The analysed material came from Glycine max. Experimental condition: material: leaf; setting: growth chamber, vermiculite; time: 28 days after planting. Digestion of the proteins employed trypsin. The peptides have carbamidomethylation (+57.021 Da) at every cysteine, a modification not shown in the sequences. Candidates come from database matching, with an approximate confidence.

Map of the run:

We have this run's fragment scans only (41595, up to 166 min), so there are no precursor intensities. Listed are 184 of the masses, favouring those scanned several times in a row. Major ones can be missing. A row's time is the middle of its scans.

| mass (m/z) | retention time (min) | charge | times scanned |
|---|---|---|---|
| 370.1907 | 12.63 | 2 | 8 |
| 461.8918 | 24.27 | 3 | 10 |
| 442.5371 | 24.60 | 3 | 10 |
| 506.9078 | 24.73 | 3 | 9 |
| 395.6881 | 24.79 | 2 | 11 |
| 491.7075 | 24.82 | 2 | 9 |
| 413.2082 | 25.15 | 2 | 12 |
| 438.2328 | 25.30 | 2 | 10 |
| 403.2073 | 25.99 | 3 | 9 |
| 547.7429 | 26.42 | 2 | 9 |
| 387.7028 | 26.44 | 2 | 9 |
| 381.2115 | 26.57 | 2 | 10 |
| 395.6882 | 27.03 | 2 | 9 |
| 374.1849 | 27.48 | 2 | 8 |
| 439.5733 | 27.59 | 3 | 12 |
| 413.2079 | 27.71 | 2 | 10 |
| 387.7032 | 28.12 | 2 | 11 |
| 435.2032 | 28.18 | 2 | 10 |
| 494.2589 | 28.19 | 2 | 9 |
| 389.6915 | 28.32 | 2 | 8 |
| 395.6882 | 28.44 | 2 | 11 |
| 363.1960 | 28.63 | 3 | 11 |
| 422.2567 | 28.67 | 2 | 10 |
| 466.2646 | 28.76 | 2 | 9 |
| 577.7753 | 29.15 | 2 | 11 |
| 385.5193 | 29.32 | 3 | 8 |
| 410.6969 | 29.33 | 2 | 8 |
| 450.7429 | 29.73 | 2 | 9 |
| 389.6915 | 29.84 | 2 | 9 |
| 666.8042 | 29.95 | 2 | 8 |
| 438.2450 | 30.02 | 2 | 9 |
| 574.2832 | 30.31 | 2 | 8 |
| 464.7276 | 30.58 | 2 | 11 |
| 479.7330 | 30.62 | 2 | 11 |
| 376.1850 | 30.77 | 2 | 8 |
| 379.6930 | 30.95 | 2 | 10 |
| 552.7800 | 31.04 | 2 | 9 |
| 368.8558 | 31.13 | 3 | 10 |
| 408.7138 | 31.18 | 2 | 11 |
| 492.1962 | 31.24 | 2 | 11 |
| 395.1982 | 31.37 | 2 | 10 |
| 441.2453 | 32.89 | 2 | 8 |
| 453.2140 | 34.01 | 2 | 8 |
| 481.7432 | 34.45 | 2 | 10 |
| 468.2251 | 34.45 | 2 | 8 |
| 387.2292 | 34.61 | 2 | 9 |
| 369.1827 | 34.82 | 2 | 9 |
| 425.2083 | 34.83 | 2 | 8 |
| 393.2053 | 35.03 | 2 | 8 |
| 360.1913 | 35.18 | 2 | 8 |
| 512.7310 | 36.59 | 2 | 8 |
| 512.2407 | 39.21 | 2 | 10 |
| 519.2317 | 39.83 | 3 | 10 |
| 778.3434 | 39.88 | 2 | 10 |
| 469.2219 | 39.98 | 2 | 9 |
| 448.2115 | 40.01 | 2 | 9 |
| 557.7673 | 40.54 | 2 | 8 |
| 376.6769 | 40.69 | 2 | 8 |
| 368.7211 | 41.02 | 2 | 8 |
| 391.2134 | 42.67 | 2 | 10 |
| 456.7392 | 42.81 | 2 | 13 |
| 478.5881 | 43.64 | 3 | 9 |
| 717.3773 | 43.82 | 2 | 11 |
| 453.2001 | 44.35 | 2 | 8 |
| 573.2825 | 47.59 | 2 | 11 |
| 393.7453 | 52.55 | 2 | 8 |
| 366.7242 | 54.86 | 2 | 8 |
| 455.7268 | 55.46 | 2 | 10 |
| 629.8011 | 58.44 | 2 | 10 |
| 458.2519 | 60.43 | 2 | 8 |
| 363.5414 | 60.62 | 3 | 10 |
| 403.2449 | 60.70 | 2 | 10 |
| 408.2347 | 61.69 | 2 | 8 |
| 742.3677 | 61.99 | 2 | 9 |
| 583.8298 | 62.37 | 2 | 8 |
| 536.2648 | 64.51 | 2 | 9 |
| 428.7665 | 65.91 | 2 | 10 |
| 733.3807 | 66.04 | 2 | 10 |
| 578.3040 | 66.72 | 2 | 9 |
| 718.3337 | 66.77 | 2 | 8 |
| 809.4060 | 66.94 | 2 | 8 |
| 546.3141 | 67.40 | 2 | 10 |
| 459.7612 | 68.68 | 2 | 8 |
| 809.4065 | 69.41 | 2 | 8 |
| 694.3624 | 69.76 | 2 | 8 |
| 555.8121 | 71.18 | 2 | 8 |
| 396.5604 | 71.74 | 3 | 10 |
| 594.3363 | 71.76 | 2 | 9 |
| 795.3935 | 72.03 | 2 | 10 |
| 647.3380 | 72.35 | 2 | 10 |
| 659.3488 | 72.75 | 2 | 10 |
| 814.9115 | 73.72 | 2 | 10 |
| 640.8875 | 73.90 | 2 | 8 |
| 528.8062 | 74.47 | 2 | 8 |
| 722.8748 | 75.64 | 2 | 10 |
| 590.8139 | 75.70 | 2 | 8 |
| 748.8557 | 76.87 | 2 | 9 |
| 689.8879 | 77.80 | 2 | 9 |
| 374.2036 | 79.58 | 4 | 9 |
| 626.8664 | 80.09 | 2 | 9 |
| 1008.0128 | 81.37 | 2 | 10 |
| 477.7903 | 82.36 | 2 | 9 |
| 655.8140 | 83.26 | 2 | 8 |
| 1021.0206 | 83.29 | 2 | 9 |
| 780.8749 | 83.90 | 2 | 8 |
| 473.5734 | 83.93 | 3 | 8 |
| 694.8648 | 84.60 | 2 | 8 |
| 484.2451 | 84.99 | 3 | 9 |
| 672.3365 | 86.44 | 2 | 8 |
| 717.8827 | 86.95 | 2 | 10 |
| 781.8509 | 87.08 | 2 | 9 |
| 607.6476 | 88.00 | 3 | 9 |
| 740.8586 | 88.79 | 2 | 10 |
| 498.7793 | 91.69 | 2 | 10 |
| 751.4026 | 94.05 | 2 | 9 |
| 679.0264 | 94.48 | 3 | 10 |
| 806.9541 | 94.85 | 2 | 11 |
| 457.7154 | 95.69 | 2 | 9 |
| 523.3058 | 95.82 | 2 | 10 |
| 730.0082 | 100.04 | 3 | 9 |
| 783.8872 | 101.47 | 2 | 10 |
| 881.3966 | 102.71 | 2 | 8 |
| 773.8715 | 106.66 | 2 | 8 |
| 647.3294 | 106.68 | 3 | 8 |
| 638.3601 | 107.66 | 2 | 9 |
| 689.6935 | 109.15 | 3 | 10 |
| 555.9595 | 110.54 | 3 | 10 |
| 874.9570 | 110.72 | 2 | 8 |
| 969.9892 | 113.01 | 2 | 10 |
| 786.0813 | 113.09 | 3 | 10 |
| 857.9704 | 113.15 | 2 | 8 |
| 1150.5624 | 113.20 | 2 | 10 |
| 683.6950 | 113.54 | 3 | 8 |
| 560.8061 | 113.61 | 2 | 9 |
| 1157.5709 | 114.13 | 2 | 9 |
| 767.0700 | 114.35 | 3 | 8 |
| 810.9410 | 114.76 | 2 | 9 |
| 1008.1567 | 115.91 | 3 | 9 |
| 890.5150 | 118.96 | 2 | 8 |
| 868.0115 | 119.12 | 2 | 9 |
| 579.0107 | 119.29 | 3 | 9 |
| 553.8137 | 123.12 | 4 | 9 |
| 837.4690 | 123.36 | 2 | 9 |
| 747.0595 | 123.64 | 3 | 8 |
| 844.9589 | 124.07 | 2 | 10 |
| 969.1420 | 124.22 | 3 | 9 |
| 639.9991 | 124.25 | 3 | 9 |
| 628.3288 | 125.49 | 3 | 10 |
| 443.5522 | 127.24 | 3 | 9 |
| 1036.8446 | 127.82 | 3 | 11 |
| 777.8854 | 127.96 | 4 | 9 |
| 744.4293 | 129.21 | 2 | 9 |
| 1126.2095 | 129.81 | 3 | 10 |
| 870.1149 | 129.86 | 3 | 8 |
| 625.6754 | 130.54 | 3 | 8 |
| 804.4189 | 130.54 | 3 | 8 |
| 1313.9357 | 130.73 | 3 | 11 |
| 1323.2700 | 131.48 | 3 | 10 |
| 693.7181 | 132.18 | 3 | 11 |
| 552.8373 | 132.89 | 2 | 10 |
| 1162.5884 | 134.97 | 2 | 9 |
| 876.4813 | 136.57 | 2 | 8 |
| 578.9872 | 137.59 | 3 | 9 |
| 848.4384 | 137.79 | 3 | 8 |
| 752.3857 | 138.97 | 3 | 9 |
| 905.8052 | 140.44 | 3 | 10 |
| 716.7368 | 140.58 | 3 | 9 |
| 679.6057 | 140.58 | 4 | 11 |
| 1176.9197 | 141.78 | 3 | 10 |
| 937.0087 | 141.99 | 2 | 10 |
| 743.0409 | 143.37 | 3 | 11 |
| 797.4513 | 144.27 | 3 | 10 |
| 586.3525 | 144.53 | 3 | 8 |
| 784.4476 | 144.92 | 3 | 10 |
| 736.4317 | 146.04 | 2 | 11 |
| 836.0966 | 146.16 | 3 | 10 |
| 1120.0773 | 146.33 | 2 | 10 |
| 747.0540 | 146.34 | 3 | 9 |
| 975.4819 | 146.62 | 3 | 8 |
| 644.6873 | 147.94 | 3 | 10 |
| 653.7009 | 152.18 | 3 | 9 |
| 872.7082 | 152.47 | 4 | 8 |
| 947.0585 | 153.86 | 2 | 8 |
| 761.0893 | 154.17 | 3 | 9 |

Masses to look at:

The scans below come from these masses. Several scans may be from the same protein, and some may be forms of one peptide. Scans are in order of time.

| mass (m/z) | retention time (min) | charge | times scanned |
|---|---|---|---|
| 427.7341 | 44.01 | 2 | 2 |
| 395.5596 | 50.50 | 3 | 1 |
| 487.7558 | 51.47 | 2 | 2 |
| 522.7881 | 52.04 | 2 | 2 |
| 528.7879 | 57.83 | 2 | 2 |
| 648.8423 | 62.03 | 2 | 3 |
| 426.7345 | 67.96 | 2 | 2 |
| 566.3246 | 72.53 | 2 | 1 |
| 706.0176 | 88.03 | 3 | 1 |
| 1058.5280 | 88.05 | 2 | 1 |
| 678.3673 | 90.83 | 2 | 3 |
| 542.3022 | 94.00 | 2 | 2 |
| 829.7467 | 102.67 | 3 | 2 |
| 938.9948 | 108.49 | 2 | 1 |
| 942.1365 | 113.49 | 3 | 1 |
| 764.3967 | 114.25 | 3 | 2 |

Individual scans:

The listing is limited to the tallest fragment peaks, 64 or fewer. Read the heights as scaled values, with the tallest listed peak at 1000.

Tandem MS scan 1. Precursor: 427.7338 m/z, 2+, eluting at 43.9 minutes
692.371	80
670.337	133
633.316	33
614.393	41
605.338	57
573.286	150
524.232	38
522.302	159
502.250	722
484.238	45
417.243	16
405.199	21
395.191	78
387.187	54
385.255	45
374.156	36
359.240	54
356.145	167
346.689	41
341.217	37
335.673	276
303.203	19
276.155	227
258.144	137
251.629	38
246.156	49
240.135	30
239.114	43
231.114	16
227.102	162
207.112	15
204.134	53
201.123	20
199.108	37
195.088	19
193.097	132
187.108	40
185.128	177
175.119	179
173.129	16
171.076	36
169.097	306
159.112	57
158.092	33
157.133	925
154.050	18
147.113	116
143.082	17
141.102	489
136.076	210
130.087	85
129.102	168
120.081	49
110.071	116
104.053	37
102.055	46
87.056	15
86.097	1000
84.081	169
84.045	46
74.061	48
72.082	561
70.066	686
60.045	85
Marked peaks: 147.113 (y1), 276.155 (y2), 405.199 (y3), 502.250 (y4), 251.629 (y4^2), 573.286 (y5), 670.337 (y6), 335.673 (y6^2), 185.128 (b2), 129.102 (y1-H2O), 130.087 (y1-NH3), 258.144 (y2-H2O), 387.187 (y3-H2O), 484.238 (y4-H2O), 157.133 (a2), 141.102 (int PA-CO), 169.097 (int PA), 199.108 (int PE-CO), 227.102 (int PE), 356.145 (int PEE), 395.191 (int PAPE), 524.232 (int PAPEE), 70.066 (P immonium), 84.045 (E-H2O immonium), 84.081 (K-NH3 immonium), 86.097 (L/I immonium), 102.055 (E immonium)
Best match: ALPAPEEK
Match confidence: 99%
Runners-up: none found
Source protein: a variant or close relative of Rhodanese domain-containing protein (LOC100784482, I1MKL0)

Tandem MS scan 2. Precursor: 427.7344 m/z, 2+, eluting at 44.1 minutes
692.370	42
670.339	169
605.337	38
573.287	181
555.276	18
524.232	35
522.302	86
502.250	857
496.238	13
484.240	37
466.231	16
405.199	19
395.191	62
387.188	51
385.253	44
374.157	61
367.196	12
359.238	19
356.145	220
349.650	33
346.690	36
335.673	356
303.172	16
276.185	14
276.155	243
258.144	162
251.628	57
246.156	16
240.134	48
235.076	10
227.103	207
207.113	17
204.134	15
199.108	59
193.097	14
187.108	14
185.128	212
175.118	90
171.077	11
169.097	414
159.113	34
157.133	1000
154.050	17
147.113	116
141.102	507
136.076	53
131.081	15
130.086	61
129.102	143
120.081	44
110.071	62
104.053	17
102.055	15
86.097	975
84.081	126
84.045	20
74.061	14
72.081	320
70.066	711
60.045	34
Same precursor as scan 1 and at about the same time. Recurring here: that scan's y1, y2, y3, y4, y4^2, y5, y6 and y6^2.
Marked peaks: 147.113 (y1), 276.155 (y2), 405.199 (y3), 502.250 (y4), 251.628 (y4^2), 573.287 (y5), 670.339 (y6), 335.673 (y6^2), 185.128 (b2), 129.102 (y1-H2O), 130.086 (y1-NH3), 258.144 (y2-H2O), 387.188 (y3-H2O), 484.240 (y4-H2O), 555.276 (y5-H2O), 157.133 (a2), 141.102 (int PA-CO), 169.097 (int PA), 199.108 (int PE-CO), 227.103 (int PE), 356.145 (int PEE), 395.191 (int PAPE), 524.232 (int PAPEE), 70.066 (P immonium), 84.045 (E-H2O immonium), 84.081 (K-NH3 immonium), 86.097 (L/I immonium), 102.055 (E immonium)
Best match: ALPAPEEK
Match confidence: 99%
Runners-up: none found
Source protein: a variant or close relative of Rhodanese domain-containing protein (LOC100784482, I1MKL0)

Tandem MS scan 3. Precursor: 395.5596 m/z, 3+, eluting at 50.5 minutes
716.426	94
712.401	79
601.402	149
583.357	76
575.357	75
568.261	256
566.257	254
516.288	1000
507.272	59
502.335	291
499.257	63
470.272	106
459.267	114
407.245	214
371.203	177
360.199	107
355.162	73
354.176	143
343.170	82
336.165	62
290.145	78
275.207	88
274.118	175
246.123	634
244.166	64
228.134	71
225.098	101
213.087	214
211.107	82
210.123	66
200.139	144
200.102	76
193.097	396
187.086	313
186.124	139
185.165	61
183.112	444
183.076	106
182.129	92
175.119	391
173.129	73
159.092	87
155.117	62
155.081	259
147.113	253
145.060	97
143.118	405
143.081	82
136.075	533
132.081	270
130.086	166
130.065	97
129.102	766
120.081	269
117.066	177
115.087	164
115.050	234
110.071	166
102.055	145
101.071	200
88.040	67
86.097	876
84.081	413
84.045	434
Marked peaks: 147.113 (y1), 275.207 (y2), 502.335 (y5), 601.402 (y6), 716.426 (y7), 407.245 (y8^2), 228.134 (b2), 129.102 (y1-H2O), 130.086 (y1-NH3), 210.123 (b2-H2O), 211.107 (b2-NH3), 354.176 (b4-H2O), 355.162 (b4-NH3), 566.257 (b6-H2O), 101.071 (a1), 200.139 (a2), 84.045 (Q-NH3 immonium), 84.081 (K-NH3 immonium), 86.097 (L/I immonium), 88.040 (D immonium)
Best match: QVGSPDVGGLKK
Match confidence: 99%
Runners-up: none found
Source protein: Rhodanese domain-containing protein (LOC100784482, I1MKL0)

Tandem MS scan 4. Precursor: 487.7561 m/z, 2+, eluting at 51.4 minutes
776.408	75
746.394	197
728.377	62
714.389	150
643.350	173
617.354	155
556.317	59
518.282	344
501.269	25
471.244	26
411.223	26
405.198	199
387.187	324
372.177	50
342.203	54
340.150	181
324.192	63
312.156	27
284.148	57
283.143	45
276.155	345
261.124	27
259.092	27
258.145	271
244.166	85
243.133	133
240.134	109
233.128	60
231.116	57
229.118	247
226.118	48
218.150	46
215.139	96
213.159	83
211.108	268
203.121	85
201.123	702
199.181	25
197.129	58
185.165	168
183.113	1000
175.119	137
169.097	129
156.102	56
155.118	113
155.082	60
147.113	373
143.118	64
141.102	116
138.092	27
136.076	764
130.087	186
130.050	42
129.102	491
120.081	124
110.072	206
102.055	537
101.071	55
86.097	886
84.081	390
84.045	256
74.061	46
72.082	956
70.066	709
Marked peaks: 147.113 (y1), 276.155 (y2), 405.198 (y3), 518.282 (y4), 617.354 (y5), 746.394 (y6), 229.118 (b2), 129.102 (y1-H2O), 130.087 (y1-NH3), 258.145 (y2-H2O), 387.187 (y3-H2O), 728.377 (y6-H2O), 211.108 (b2-H2O), 340.150 (b3-H2O), 102.055 (a1), 201.123 (a2), 185.165 (int VI-CO), 213.159 (int VI), 215.139 (int IE-CO), 243.133 (int IE), 259.092 (int EE), 324.192 (int EVI-H2O), 342.203 (int EVI), 372.177 (int IEE), 471.244 (int EVIE), 72.082 (V immonium), 84.045 (E-H2O immonium), 84.081 (K-NH3 immonium), 86.097 (L/I immonium)
Best match: EVEVIEEK
Match confidence: 99%
Runners-up: none found
Source protein: CRAL-TRIO domain-containing protein (LOC100794623, I1LNP0)

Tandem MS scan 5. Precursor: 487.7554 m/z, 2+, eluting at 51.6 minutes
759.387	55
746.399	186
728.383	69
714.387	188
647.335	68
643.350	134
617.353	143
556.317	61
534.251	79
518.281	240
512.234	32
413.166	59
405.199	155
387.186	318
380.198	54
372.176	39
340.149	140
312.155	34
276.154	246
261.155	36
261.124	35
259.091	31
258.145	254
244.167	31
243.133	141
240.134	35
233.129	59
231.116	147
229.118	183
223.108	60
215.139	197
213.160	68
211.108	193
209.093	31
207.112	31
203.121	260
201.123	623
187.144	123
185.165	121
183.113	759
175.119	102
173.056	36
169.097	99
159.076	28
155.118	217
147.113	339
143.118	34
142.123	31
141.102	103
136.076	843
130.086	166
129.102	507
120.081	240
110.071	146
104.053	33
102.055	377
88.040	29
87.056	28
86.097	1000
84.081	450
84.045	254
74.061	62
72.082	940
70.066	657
Same precursor as scan 4 and at about the same time. Recurring here: that scan's b2, y1, y2, y3, y4, y5 and y6.
Marked peaks: 147.113 (y1), 276.154 (y2), 405.199 (y3), 518.281 (y4), 617.353 (y5), 746.399 (y6), 229.118 (b2), 129.102 (y1-H2O), 130.086 (y1-NH3), 258.145 (y2-H2O), 387.186 (y3-H2O), 728.383 (y6-H2O), 211.108 (b2-H2O), 340.149 (b3-H2O), 102.055 (a1), 201.123 (a2), 185.165 (int VI-CO), 213.160 (int VI), 215.139 (int IE-CO), 243.133 (int IE), 259.091 (int EE), 372.176 (int IEE), 72.082 (V immonium), 84.045 (E-H2O immonium), 84.081 (K-NH3 immonium), 86.097 (L/I immonium)
Best match: EVEVIEEK
Match confidence: 99%
Runners-up: none found
Source protein: CRAL-TRIO domain-containing protein (LOC100794623, I1LNP0)

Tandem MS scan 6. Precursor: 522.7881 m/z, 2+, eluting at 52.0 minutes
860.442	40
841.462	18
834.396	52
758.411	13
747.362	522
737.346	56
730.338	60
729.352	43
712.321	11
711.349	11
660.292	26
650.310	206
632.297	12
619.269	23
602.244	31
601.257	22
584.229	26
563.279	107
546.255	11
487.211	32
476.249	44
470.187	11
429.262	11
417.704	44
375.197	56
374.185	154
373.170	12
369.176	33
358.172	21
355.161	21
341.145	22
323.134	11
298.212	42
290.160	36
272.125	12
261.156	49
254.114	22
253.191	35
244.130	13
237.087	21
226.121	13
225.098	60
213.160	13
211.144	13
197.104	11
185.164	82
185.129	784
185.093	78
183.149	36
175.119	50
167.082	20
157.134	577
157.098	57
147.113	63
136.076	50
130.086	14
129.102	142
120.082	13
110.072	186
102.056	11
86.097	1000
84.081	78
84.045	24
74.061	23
Marked peaks: 147.113 (y1), 261.156 (y2), 375.197 (y3), 476.249 (y4), 563.279 (y5), 650.310 (y6), 747.362 (y7), 374.185 (y7^2), 860.442 (y8), 185.129 (b2), 298.212 (b3), 129.102 (y1-H2O), 130.086 (y1-NH3), 244.130 (y2-NH3), 358.172 (y3-NH3), 546.255 (y5-NH3), 632.297 (y6-H2O), 729.352 (y7-H2O), 730.338 (y7-NH3), 157.134 (a2), 157.098 (int PS-CO), 167.082 (int PS-H2O), 183.149 (int LP-CO), 185.093 (int PS), 211.144 (int LP), 254.114 (int PSS-H2O), 272.125 (int PSS), 373.170 (int PSST), 487.211 (int PSSTN), 601.257 (int PSSTNN), 74.061 (T immonium), 84.081 (K-NH3 immonium), 86.097 (L/I immonium)
Best match: ALLPSSTNNK
Match confidence: 99%
Runners-up: none found
Source protein: a variant or close relative of Rhodanese domain-containing protein (LOC100784482, I1MKL0)

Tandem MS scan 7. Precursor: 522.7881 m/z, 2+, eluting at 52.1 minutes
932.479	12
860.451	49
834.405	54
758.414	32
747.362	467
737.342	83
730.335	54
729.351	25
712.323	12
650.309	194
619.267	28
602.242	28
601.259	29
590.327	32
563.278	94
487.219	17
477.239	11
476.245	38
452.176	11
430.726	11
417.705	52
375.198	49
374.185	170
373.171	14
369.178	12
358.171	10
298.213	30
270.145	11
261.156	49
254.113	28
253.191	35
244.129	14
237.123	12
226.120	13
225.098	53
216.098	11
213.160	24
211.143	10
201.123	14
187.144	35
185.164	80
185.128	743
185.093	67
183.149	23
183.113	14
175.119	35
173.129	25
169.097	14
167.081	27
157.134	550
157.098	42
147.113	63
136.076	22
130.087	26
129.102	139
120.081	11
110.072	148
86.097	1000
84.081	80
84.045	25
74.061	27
The same precursor as scan 6 and at about the same time. Recurring here: that scan's y2, y3, y4, y5, y6, y7, y7^2 and y8.
Marked peaks: 147.113 (y1), 261.156 (y2), 375.198 (y3), 476.245 (y4), 563.278 (y5), 650.309 (y6), 747.362 (y7), 374.185 (y7^2), 860.451 (y8), 430.726 (y8^2), 185.128 (b2), 298.213 (b3), 129.102 (y1-H2O), 130.087 (y1-NH3), 244.129 (y2-NH3), 358.171 (y3-NH3), 729.351 (y7-H2O), 730.335 (y7-NH3), 157.134 (a2), 157.098 (int PS-CO), 167.081 (int PS-H2O), 183.149 (int LP-CO), 185.093 (int PS), 211.143 (int LP), 216.098 (int TN), 373.171 (int PSST), 601.259 (int PSSTNN), 74.061 (T immonium), 84.081 (K-NH3 immonium), 86.097 (L/I immonium)
Best match: ALLPSSTNNK
Match confidence: 99%
Runners-up: none found
Source protein: a variant or close relative of Rhodanese domain-containing protein (LOC100784482, I1MKL0)

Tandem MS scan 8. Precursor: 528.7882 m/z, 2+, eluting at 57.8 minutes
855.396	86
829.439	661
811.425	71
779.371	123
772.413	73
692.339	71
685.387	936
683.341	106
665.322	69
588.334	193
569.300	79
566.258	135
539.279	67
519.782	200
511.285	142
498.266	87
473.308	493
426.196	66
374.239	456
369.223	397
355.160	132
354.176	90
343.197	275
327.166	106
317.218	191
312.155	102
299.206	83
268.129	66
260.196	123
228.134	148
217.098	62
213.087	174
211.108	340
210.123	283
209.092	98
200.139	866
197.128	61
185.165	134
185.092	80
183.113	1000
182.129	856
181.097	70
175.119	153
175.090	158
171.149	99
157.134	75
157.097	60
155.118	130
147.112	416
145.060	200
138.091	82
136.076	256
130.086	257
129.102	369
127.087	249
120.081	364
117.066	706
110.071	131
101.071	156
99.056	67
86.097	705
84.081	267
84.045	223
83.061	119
Compared with scan 3, this peptide measures about 128.10 Da lighter. Recurring here: that scan's b2 and y1. Shifted by that mass, divided by the ion's charge: scan 3's y5 to 374.239 (y4 here), y6 to 473.308 (y5 here), y7 to 588.334 (y6 here), y8^2 to 343.197 (y7^2 here).
Marked peaks: 147.112 (y1), 260.196 (y2), 317.218 (y3), 374.239 (y4), 473.308 (y5), 588.334 (y6), 685.387 (y7), 343.197 (y7^2), 772.413 (y8), 829.439 (y9), 228.134 (b2), 683.341 (b7), 129.102 (y1-H2O), 130.086 (y1-NH3), 299.206 (y3-H2O), 811.425 (y9-H2O), 210.123 (b2-H2O), 211.108 (b2-NH3), 268.129 (b3-NH3), 354.176 (b4-H2O), 355.160 (b4-NH3), 566.258 (b6-H2O), 665.322 (b7-H2O), 779.371 (b9-H2O), 101.071 (a1), 200.139 (a2), 519.782 (p-H2O^2), 117.066 (int GS-CO), 145.060 (int GS), 157.097 (int VG), 185.092 (int SP), 213.087 (int PD), 312.155 (int PDV), 426.196 (int PDVGG), 539.279 (int PDVGGL), 84.045 (Q-NH3 immonium), 84.081 (K-NH3 immonium), 86.097 (L/I immonium)
Best match: QVGSPDVGGLK
Match confidence: 99%
Runners-up: none found
Source protein: Rhodanese domain-containing protein (LOC100784482, I1MKL0)

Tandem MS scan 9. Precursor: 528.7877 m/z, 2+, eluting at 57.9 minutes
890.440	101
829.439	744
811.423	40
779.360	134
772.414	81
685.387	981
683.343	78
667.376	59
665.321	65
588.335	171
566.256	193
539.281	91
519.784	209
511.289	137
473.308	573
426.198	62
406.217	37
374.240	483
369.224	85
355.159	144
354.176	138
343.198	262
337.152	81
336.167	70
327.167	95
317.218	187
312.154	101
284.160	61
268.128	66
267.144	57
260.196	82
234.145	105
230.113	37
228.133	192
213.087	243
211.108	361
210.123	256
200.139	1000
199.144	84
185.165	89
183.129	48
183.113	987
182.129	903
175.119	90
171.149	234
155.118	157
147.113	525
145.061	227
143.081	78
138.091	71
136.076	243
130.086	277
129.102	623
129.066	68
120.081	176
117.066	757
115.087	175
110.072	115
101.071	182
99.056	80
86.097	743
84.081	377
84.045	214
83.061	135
The same precursor as scan 8 and at about the same time. Shared peaks include scan 8's y3, y4, y5, y6, y7, y7^2, y8 and y9.
Marked peaks: 147.113 (y1), 260.196 (y2), 317.218 (y3), 374.240 (y4), 473.308 (y5), 588.335 (y6), 685.387 (y7), 343.198 (y7^2), 772.414 (y8), 829.439 (y9), 228.133 (b2), 129.102 (y1-H2O), 130.086 (y1-NH3), 667.376 (y7-H2O), 811.423 (y9-H2O), 406.217 (y9-H2O^2), 210.123 (b2-H2O), 211.108 (b2-NH3), 267.144 (b3-H2O), 268.128 (b3-NH3), 354.176 (b4-H2O), 355.159 (b4-NH3), 566.256 (b6-H2O), 665.321 (b7-H2O), 101.071 (a1), 200.139 (a2), 519.784 (p-H2O^2), 117.066 (int GS-CO), 145.061 (int GS), 213.087 (int PD), 312.154 (int PDV), 426.198 (int PDVGG), 539.281 (int PDVGGL), 84.045 (Q-NH3 immonium), 84.081 (K-NH3 immonium), 86.097 (L/I immonium)
Best match: QVGSPDVGGLK
Match confidence: 99%
Runners-up: none found
Source protein: Rhodanese domain-containing protein (LOC100784482, I1MKL0)

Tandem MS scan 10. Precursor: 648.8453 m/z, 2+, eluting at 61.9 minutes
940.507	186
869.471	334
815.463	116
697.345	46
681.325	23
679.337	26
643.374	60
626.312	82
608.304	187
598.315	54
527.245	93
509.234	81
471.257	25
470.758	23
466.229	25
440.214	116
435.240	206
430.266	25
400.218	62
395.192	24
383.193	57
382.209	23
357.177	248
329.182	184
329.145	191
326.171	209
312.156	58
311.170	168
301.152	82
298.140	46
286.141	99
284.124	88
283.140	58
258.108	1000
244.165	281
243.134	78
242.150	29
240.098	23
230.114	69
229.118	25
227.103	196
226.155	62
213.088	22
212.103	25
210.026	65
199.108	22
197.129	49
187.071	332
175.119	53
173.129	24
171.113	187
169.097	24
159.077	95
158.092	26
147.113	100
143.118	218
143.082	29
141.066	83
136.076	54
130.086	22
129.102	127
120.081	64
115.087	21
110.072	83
Marked peaks: 147.113 (y1), 244.165 (y2), 430.266 (y4), 643.374 (y6), 869.471 (y8), 435.240 (y8^2), 940.507 (y9), 470.758 (y9^2), 187.071 (b2), 258.108 (b3), 357.177 (b4), 129.102 (y1-H2O), 130.086 (y1-NH3), 226.155 (y2-H2O), 240.098 (b3-H2O), 159.077 (a2), 230.114 (a3), 329.182 (a4), 143.118 (int AV-CO), 169.097 (int AP), 171.113 (int AV), 197.129 (int VP), 199.108 (int PE-CO), 227.103 (int PE), 229.118 (int EV), 242.150 (int AVA), 283.140 (int VNS-H2O), 286.141 (int DAV), 298.140 (int APE), 301.152 (int VNS), 326.171 (int PEV), 400.218 (int VNSV), 440.214 (int PEVN), 527.245 (int PEVNS), 626.312 (int PEVNSV), 471.257 (y9^2 M+1)
Best match: ADAVAPEVNSVPK
Match confidence: 99%
Runners-up: none found
Source protein: a variant or close relative of Rhodanese domain-containing protein (LOC100784482, I1MKL0)

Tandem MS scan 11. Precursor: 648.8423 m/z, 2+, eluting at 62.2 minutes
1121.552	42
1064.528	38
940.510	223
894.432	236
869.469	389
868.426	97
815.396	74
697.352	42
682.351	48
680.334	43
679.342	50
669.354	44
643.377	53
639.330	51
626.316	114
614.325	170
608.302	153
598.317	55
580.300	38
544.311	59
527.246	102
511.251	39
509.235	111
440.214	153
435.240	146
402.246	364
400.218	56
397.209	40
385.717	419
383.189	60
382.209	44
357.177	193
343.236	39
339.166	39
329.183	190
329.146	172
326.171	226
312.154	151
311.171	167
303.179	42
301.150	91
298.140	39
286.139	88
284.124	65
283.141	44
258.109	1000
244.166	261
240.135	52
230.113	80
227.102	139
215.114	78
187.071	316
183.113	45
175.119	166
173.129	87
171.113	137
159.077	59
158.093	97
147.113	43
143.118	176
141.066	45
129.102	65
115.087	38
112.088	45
The same precursor as scan 10 and at about the same time. Recurring here: scan 10's b3, b4, y1, y2, y6, y8, y8^2 and y9.
Marked peaks: 147.113 (y1), 244.166 (y2), 343.236 (y3), 544.311 (y5), 643.377 (y6), 869.469 (y8), 435.240 (y8^2), 940.510 (y9), 187.071 (b2), 258.109 (b3), 357.177 (b4), 129.102 (y1-H2O), 339.166 (b4-H2O), 159.077 (a2), 230.113 (a3), 329.183 (a4), 283.141 (int VNS-H2O), 286.139 (int DAV), 298.140 (int APE), 301.150 (int VNS), 326.171 (int PEV), 397.209 (int VAPE), 400.218 (int VNSV), 440.214 (int PEVN), 527.246 (int PEVNS), 626.316 (int PEVNSV)
Best match: ADAVAPEVNSVPK
Match confidence: 99%
Runners-up: none found
Source protein: a variant or close relative of Rhodanese domain-containing protein (LOC100784482, I1MKL0)

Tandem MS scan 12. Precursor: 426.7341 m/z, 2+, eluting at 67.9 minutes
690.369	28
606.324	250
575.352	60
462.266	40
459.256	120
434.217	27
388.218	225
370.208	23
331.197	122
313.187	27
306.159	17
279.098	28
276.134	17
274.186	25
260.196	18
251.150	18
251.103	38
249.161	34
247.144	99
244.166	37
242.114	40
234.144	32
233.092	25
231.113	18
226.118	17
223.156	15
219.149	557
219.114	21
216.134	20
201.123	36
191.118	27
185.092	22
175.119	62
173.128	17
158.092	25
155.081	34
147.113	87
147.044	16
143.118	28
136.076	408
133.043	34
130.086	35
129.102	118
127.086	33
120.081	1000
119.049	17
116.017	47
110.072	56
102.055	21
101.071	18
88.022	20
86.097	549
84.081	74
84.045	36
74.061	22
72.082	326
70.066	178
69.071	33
Marked peaks: 147.113 (y1), 234.144 (y2), 331.197 (y3), 388.218 (y4), 459.256 (y5), 606.324 (y6), 247.144 (b2), 129.102 (y1-H2O), 130.086 (y1-NH3), 216.134 (y2-H2O), 313.187 (y3-H2O), 370.208 (y4-H2O), 219.149 (a2), 127.086 (int GP-CO), 155.081 (int GP), 185.092 (int PS), 191.118 (int FA-CO), 219.114 (int FA), 226.118 (int AGP), 242.114 (int GPS), 276.134 (int FAG), 70.066 (P immonium), 72.082 (V immonium), 84.081 (K-NH3 immonium), 120.081 (F immonium)
Best match: FVFAGPSK
Match confidence: 99%
Runners-up: none found
Source protein: CRAL-TRIO domain-containing protein (LOC100794623, I1LNP0)

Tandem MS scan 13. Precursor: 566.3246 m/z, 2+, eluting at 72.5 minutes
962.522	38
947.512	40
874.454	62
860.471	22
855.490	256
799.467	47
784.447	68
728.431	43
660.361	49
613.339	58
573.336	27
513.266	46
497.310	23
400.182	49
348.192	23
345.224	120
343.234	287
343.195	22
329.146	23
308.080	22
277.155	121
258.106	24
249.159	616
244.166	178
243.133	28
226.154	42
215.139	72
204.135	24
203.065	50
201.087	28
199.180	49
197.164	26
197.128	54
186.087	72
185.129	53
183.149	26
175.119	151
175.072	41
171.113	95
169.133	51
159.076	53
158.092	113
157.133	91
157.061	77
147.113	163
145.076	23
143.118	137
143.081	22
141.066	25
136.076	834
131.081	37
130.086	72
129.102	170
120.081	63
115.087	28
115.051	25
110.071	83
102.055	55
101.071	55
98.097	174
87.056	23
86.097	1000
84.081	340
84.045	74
Marked peaks: 147.113 (y1), 343.234 (y3), 784.447 (y7), 855.490 (y8), 277.155 (b2), 348.192 (b3), 129.102 (y1-H2O), 130.086 (y1-NH3), 249.159 (a2), 115.087 (int AA-CO), 143.081 (int AA), 157.133 (int IA-CO), 169.133 (int PV-CO), 185.129 (int IA), 197.128 (int PV), 201.087 (int AE), 258.106 (int EQ), 329.146 (int AEQ), 400.182 (int AAEQ), 84.045 (E-H2O immonium), 84.081 (K-NH3 immonium), 86.097 (L/I immonium), 101.071 (Q immonium), 102.055 (E immonium), 136.076 (Y immonium)
Best match: YIAAEQLPVK
Match confidence: 85%
Runners-up: none of these (15%)
Source protein: a variant or close relative of CRAL-TRIO domain-containing protein (LOC100794623, I1LNP0)

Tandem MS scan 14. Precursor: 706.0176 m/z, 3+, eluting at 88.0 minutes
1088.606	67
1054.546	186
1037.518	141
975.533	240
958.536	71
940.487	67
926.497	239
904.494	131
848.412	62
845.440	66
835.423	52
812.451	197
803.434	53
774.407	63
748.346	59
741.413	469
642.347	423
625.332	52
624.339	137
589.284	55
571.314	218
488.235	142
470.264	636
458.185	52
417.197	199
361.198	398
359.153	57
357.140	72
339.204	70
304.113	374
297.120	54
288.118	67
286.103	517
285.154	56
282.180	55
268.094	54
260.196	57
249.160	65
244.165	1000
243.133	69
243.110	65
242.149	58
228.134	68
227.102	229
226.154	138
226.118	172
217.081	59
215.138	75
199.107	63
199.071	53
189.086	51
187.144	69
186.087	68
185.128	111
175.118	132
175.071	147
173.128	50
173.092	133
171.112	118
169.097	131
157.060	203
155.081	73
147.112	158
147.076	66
Marked peaks: 147.112 (y1), 244.165 (y2), 470.264 (y4), 571.314 (y5), 642.347 (y6), 741.413 (y7), 812.451 (y8), 926.497 (y9), 1054.546 (y10), 175.071 (b2), 304.113 (b3), 417.197 (b4), 488.235 (b5), 589.284 (b6), 226.154 (y2-H2O), 624.339 (y6-H2O), 1037.518 (y10-NH3), 157.060 (b2-H2O), 286.103 (b3-H2O), 147.076 (a2), 155.081 (int AT-H2O), 171.112 (int AV), 173.092 (int AT), 185.128 (int LA), 186.087 (int NA), 189.086 (int ST), 199.071 (int SE-H2O), 199.107 (int TP), 215.138 (int EL-CO), 217.081 (int SE), 227.102 (int PE), 228.134 (int VQ), 242.149 (int AVA), 243.110 (int QN), 243.133 (int EL), 285.154 (int NAV), 288.118 (int TAD), 359.153 (int ATAD)
Best match: SSELATADSTVQNAVATPEPK
Match confidence: 99%
Runners-up: none found
Source protein: a variant or close relative of Rhodanese domain-containing protein (LOC100784482, I1MKL0)

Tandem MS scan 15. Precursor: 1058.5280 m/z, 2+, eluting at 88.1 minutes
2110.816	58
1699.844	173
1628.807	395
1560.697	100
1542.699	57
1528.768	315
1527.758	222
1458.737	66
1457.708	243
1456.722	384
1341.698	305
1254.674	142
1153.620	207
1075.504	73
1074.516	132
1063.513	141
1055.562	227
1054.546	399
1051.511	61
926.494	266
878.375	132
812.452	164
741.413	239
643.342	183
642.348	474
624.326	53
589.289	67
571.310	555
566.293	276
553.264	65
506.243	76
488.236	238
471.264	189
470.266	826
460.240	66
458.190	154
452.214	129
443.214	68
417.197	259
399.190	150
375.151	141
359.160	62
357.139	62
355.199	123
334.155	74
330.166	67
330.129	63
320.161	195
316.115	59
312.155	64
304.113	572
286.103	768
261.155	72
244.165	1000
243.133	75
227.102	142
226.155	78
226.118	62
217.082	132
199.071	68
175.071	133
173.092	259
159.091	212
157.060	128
The same neutral mass as scan 14, at another charge and at about the same time. Shared peaks include scan 14's y2, y4, y5, y6, y7, y8, y9 and y10.
Marked peaks: 244.165 (y2), 470.266 (y4), 571.310 (y5), 642.348 (y6), 741.413 (y7), 812.452 (y8), 926.494 (y9), 1054.546 (y10), 1153.620 (y11), 1254.674 (y12), 1341.698 (y13), 1456.722 (y14), 1527.758 (y15), 1628.807 (y16), 1699.844 (y17), 175.071 (b2), 304.113 (b3), 417.197 (b4), 488.236 (b5), 589.289 (b6), 226.155 (y2-H2O), 355.199 (y3-H2O), 624.326 (y6-H2O), 157.060 (b2-H2O), 286.103 (b3-H2O), 399.190 (b4-H2O), 460.240 (a5), 173.092 (int AT), 199.071 (int SE-H2O), 217.082 (int SE), 227.102 (int PE), 243.133 (int EL), 312.155 (int SEL-H2O), 330.166 (int SEL), 375.151 (int TADS), 1528.768 (y15 M+1)
Best match: SSELATADSTVQNAVATPEPK
Match confidence: 99%
Runners-up: none found
Source protein: a variant or close relative of Rhodanese domain-containing protein (LOC100784482, I1MKL0)

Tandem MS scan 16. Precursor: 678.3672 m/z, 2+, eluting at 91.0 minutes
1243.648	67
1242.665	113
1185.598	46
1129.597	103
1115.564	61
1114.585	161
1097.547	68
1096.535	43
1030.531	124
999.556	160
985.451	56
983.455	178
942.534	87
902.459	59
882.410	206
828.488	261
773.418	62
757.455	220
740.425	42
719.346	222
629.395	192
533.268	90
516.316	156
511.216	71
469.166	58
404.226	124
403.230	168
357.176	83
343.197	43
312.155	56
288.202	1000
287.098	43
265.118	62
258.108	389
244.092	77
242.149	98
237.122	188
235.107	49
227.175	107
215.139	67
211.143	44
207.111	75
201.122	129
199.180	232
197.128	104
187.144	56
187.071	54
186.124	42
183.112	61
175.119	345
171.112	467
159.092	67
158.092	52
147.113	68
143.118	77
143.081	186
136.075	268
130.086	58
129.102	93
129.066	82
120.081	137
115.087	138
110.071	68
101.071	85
Marked peaks: 175.119 (y1), 288.202 (y2), 403.230 (y3), 516.316 (y4), 629.395 (y5), 757.455 (y6), 828.488 (y7), 942.534 (y8), 999.556 (y9), 1114.585 (y10), 171.112 (b2), 242.149 (b3), 357.176 (b4), 158.092 (y1-NH3), 740.425 (y6-NH3), 1097.547 (y10-NH3), 511.216 (b6-NH3), 143.118 (a2), 129.066 (int GA), 187.071 (int AD), 199.180 (int LL-CO), 227.175 (int LL), 244.092 (int GAD), 287.098 (int DGN), 101.071 (Q immonium)
Best match: LGADGNAQLLDIR
Match confidence: 99%
Runners-up: none found
Source protein: Rhodanese domain-containing protein (LOC100784482, I1MKL0)

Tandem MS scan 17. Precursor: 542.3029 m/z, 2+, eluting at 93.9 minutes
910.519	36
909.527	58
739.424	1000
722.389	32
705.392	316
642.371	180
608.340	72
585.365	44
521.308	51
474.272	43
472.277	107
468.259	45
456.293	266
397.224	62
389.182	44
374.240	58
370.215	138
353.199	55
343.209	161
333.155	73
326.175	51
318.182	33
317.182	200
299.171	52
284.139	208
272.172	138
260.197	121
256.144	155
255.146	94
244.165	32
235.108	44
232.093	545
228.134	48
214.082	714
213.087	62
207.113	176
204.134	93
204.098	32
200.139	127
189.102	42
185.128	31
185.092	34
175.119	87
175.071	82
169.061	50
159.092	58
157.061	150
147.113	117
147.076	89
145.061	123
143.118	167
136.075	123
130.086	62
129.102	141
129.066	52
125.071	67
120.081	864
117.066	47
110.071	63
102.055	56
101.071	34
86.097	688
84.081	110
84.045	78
Marked peaks: 175.119 (y1), 272.172 (y2), 343.209 (y3), 456.293 (y4), 642.371 (y5), 739.424 (y6), 370.215 (y6^2), 909.527 (y8), 175.071 (b2), 232.093 (b3), 255.146 (y2-NH3), 157.061 (b2-H2O), 214.082 (b3-H2O), 147.076 (a2), 204.098 (a3), 117.066 (int SG-CO), 145.061 (int SG), 185.128 (int IA), 256.144 (int PW-CO), 284.139 (int PW), 397.224 (int LPW), 468.259 (int PWIA), 86.097 (L/I immonium), 159.092 (W immonium)
Best match: SSGLPWIAPR
Match confidence: 99%
Runners-up: none found
Source protein: a variant or close relative of Rhodanese domain-containing protein (LOC100784482, I1MKL0)

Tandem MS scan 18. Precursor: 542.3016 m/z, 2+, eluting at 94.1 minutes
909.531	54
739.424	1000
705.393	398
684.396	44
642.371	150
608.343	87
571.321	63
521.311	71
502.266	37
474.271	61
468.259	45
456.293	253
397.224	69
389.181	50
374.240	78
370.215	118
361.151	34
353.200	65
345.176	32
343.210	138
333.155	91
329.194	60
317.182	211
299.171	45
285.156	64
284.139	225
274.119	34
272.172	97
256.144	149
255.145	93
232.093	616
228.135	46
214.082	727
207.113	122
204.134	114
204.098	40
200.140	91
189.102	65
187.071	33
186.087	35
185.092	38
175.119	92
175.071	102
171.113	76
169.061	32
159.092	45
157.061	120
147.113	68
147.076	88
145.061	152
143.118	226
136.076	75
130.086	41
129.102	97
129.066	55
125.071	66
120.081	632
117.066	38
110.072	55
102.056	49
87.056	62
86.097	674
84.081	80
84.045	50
Same precursor as scan 17 and at about the same time. Recurring here: that scan's y1, y2, y3, y4, y5, y6, y6^2 and y8.
Marked peaks: 175.119 (y1), 272.172 (y2), 343.210 (y3), 456.293 (y4), 642.371 (y5), 739.424 (y6), 370.215 (y6^2), 909.531 (y8), 175.071 (b2), 232.093 (b3), 345.176 (b4), 255.145 (y2-NH3), 157.061 (b2-H2O), 214.082 (b3-H2O), 147.076 (a2), 204.098 (a3), 317.182 (a4), 117.066 (int SG-CO), 143.118 (int GL-CO), 145.061 (int SG), 171.113 (int GL), 256.144 (int PW-CO), 284.139 (int PW), 397.224 (int LPW), 468.259 (int PWIA), 86.097 (L/I immonium), 159.092 (W immonium)
Best match: SSGLPWIAPR
Match confidence: 99%
Runners-up: none found
Source protein: a variant or close relative of Rhodanese domain-containing protein (LOC100784482, I1MKL0)

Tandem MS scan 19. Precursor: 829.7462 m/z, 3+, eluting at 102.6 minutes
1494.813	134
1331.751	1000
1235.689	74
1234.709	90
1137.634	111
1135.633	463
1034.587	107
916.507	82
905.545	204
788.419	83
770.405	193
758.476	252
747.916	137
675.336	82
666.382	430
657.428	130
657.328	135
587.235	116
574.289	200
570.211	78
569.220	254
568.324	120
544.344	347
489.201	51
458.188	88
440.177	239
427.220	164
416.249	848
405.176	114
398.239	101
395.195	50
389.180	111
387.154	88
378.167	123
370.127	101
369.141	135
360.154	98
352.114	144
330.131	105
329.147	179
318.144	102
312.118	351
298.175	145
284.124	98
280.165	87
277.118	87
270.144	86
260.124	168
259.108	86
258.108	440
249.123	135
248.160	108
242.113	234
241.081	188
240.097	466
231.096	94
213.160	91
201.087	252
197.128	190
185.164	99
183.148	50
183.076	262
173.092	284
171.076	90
Marked peaks: 248.160 (y2), 416.249 (y4), 544.344 (y5), 657.428 (y6), 758.476 (y7), 905.545 (y8), 1034.587 (y9), 1135.633 (y10), 568.324 (y10^2), 1234.709 (y11), 1331.751 (y12), 666.382 (y12^2), 1494.813 (y13), 747.916 (y13^2), 201.087 (b2), 330.131 (b3), 458.188 (b4), 587.235 (b5), 398.239 (y4-H2O), 183.076 (b2-H2O), 312.118 (b3-H2O), 440.177 (b4-H2O), 569.220 (b5-H2O), 173.092 (a2), 197.128 (int PV), 231.096 (int TE), 240.097 (int EQ-H2O), 242.113 (int TSA-H2O), 249.123 (int FT), 258.108 (int EQ), 259.108 (int EF-H2O), 260.124 (int TSA), 270.144 (int PAT), 277.118 (int EF), 280.165 (int PVT-H2O), 298.175 (int PVT), 329.147 (int AEQ), 360.154 (int EFT-H2O), 378.167 (int EFT), 405.176 (int QEF), 427.220 (int PVTE), 574.289 (int PVTEF), 675.336 (int PVTEFT)
Best match: EAEQEFTSAYPVTEFTIKPATK
Match confidence: 99%
Runners-up: none found
Source protein: CRAL-TRIO domain-containing protein (LOC100794623, I1LNP0)

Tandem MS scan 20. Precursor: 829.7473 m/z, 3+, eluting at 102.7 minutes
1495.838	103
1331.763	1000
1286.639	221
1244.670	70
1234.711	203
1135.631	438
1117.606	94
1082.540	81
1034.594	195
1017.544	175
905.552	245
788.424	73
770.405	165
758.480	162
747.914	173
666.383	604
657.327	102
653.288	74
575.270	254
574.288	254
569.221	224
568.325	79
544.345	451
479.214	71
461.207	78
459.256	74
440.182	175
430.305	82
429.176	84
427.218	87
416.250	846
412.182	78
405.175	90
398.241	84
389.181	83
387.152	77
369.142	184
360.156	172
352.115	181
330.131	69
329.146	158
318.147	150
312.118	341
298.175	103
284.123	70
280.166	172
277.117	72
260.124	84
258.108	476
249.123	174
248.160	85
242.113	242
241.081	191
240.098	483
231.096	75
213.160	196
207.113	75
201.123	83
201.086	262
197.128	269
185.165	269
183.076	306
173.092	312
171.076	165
Same precursor as scan 19 and at about the same time. The peaks in common include that scan's y8, y9, y10, y10^2, y11, y12, y12^2 and y13^2.
Marked peaks: 248.160 (y2), 416.250 (y4), 544.345 (y5), 758.480 (y7), 905.552 (y8), 1034.594 (y9), 1135.631 (y10), 568.325 (y10^2), 1234.711 (y11), 1331.763 (y12), 666.383 (y12^2), 747.914 (y13^2), 201.086 (b2), 330.131 (b3), 398.241 (y4-H2O), 1017.544 (y9-NH3), 1117.606 (y10-H2O), 183.076 (b2-H2O), 312.118 (b3-H2O), 440.182 (b4-H2O), 569.221 (b5-H2O), 173.092 (a2), 197.128 (int PV), 201.123 (int VT), 231.096 (int TE), 240.098 (int EQ-H2O), 242.113 (int TSA-H2O), 249.123 (int FT), 258.108 (int EQ), 260.124 (int TSA), 277.117 (int EF), 280.166 (int PVT-H2O), 298.175 (int PVT), 329.146 (int AEQ), 369.142 (int EQE-H2O), 387.152 (int EQE), 405.175 (int QEF), 427.218 (int PVTE), 479.214 (int TEFT), 574.288 (int PVTEF)
Best match: EAEQEFTSAYPVTEFTIKPATK
Match confidence: 99%
Runners-up: none found
Source protein: CRAL-TRIO domain-containing protein (LOC100794623, I1LNP0)

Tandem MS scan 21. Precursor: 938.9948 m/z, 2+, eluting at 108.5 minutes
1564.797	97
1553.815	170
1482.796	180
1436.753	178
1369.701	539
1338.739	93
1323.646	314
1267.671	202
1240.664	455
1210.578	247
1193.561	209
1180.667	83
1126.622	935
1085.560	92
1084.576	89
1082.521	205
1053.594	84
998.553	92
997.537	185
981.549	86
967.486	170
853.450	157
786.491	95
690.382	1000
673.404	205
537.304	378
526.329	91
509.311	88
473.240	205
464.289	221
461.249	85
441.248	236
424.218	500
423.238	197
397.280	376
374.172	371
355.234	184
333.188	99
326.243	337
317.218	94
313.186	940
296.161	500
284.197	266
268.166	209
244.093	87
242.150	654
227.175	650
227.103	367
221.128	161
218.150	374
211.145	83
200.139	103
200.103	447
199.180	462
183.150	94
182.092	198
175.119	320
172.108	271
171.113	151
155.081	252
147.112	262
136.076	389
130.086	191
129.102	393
Marked peaks: 147.112 (y1), 218.150 (y2), 317.218 (y3), 464.289 (y4), 690.382 (y6), 853.450 (y7), 967.486 (y8), 1082.521 (y9), 1210.578 (y10), 1323.646 (y11), 1436.753 (y12), 1564.797 (y13), 200.103 (b2), 313.186 (b3), 441.248 (b4), 129.102 (y1-H2O), 130.086 (y1-NH3), 200.139 (y2-H2O), 1193.561 (y10-NH3), 182.092 (b2-H2O), 296.161 (b3-NH3), 423.238 (b4-H2O), 424.218 (b4-NH3), 537.304 (b5-NH3), 172.108 (a2), 171.113 (int VA), 199.180 (int LL-CO), 227.103 (int PE), 227.175 (int LL), 242.150 (int LQ), 244.093 (int QD), 355.234 (int LQL), 374.172 (int PEF), 473.240 (int PEFV), 136.076 (Y immonium)
Best match: QALQLLQDNYPEFVAK
Match confidence: 99%
Runners-up: none found
Source protein: CRAL-TRIO domain-containing protein (LOC100794623, I1LNP0)

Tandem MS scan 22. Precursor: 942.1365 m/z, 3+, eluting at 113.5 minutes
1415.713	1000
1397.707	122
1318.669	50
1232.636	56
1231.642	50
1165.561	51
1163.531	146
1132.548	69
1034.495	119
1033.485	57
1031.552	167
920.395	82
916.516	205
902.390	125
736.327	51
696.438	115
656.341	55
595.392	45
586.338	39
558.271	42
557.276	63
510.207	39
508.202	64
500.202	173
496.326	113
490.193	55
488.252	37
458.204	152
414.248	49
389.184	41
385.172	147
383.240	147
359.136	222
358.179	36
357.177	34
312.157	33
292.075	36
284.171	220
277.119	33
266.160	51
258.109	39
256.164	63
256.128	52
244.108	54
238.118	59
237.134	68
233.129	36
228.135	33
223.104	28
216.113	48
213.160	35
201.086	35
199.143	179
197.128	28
Marked peaks: 284.171 (y2), 383.240 (y3), 496.326 (y4), 595.392 (y5), 696.438 (y6), 916.516 (y8), 1031.552 (y9), 1231.642 (y11), 1318.669 (y12), 1415.713 (y13), 199.143 (b2), 256.164 (b3), 557.276 (b5), 656.341 (b6), 1034.495 (b10), 1163.531 (b11), 266.160 (y2-H2O), 1397.707 (y13-H2O), 197.128 (int VP), 201.086 (int AE), 213.160 (int VI), 216.113 (int GW-CO), 237.134 (int VH), 238.118 (int PSA-H2O), 244.108 (int GW), 256.128 (int PSA), 258.109 (int GAE), 277.119 (int EF), 359.136 (int GWD), 385.172 (int PSAE), 458.204 (int VGWD), 500.202 (int PSAED), 1232.636 (y11 M+1)
Best match: VVGWDVSYGAEFVPSAEDGYTVIVHK
Match confidence: 99%
Runners-up: none found
Source protein: CRAL-TRIO domain-containing protein (LOC100794623, I1LNP0)

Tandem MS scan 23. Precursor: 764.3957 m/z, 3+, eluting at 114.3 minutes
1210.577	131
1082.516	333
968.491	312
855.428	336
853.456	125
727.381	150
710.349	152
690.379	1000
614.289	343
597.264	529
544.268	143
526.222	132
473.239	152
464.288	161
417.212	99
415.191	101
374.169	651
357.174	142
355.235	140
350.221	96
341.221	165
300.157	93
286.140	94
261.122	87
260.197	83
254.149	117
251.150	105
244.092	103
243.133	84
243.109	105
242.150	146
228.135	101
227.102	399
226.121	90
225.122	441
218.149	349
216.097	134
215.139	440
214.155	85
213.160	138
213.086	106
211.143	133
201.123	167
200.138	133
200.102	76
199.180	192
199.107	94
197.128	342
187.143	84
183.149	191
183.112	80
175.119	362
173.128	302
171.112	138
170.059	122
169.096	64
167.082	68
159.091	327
Relative to scan 21, the neutral mass is about 414.19 Da heavier. Shared peaks include that scan's b2, y2, y4, y6, y7, y9 and y10. Shifted by that mass: scan 21's b3 to 727.381 (b7 here), b4 to 855.428 (b8 here).
Marked peaks: 218.149 (y2), 464.288 (y4), 690.379 (y6), 853.456 (y7), 1082.516 (y9), 1210.577 (y10), 200.102 (b2), 415.191 (b4), 614.289 (b6), 727.381 (b7), 855.428 (b8), 200.138 (y2-H2O), 201.123 (y2-NH3), 526.222 (b5-NH3), 597.264 (b6-NH3), 710.349 (b7-NH3), 355.235 (int LQL), 374.169 (int PEF), 473.239 (int PEFV)
Best match: QATNQALQLLQDNYPEFVAK
Match confidence: 99%
Runners-up: none found
Source protein: CRAL-TRIO domain-containing protein (LOC100794623, I1LNP0)

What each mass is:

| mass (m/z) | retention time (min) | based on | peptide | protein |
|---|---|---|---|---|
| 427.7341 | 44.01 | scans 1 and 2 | ALPAPEEK | a variant or close relative of Rhodanese domain-containing protein (I1MKL0) |
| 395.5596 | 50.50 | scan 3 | QVGSPDVGGLKK | Rhodanese domain-containing protein (I1MKL0) |
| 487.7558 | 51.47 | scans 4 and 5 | EVEVIEEK | CRAL-TRIO domain-containing protein (I1LNP0) |
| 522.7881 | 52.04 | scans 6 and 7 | ALLPSSTNNK | a variant or close relative of Rhodanese domain-containing protein (I1MKL0) |
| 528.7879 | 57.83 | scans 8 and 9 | QVGSPDVGGLK | Rhodanese domain-containing protein (I1MKL0) |
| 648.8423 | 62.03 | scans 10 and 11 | ADAVAPEVNSVPK | a variant or close relative of Rhodanese domain-containing protein (I1MKL0) |
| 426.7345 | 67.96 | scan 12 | FVFAGPSK | CRAL-TRIO domain-containing protein (I1LNP0) |
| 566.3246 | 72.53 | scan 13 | YIAAEQLPVK | a variant or close relative of CRAL-TRIO domain-containing protein (I1LNP0) |
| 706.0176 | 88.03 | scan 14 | SSELATADSTVQNAVATPEPK | a variant or close relative of Rhodanese domain-containing protein (I1MKL0) |
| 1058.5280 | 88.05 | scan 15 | SSELATADSTVQNAVATPEPK | a variant or close relative of Rhodanese domain-containing protein (I1MKL0) |
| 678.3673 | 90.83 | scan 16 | LGADGNAQLLDIR | Rhodanese domain-containing protein (I1MKL0) |
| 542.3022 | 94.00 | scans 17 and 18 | SSGLPWIAPR | a variant or close relative of Rhodanese domain-containing protein (I1MKL0) |
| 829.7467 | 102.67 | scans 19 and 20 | EAEQEFTSAYPVTEFTIKPATK | CRAL-TRIO domain-containing protein (I1LNP0) |
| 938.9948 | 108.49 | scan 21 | QALQLLQDNYPEFVAK | CRAL-TRIO domain-containing protein (I1LNP0) |
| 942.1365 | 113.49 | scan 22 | VVGWDVSYGAEFVPSAEDGYTVIVHK | CRAL-TRIO domain-containing protein (I1LNP0) |
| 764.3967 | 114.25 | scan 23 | QATNQALQLLQDNYPEFVAK | CRAL-TRIO domain-containing protein (I1LNP0) |

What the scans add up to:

- Scans 1, 2, 3, 6, 7, 8, 9, 10, 11, 14, 15, 16, 17 and 18: 8 peptides of Rhodanese domain-containing protein (LOC100784482, I1MKL0) or of its close relatives.
- Scans 4, 5, 12, 13, 19, 20, 21, 22 and 23: 7 peptides of CRAL-TRIO domain-containing protein (LOC100794623, I1LNP0) or of its close relatives.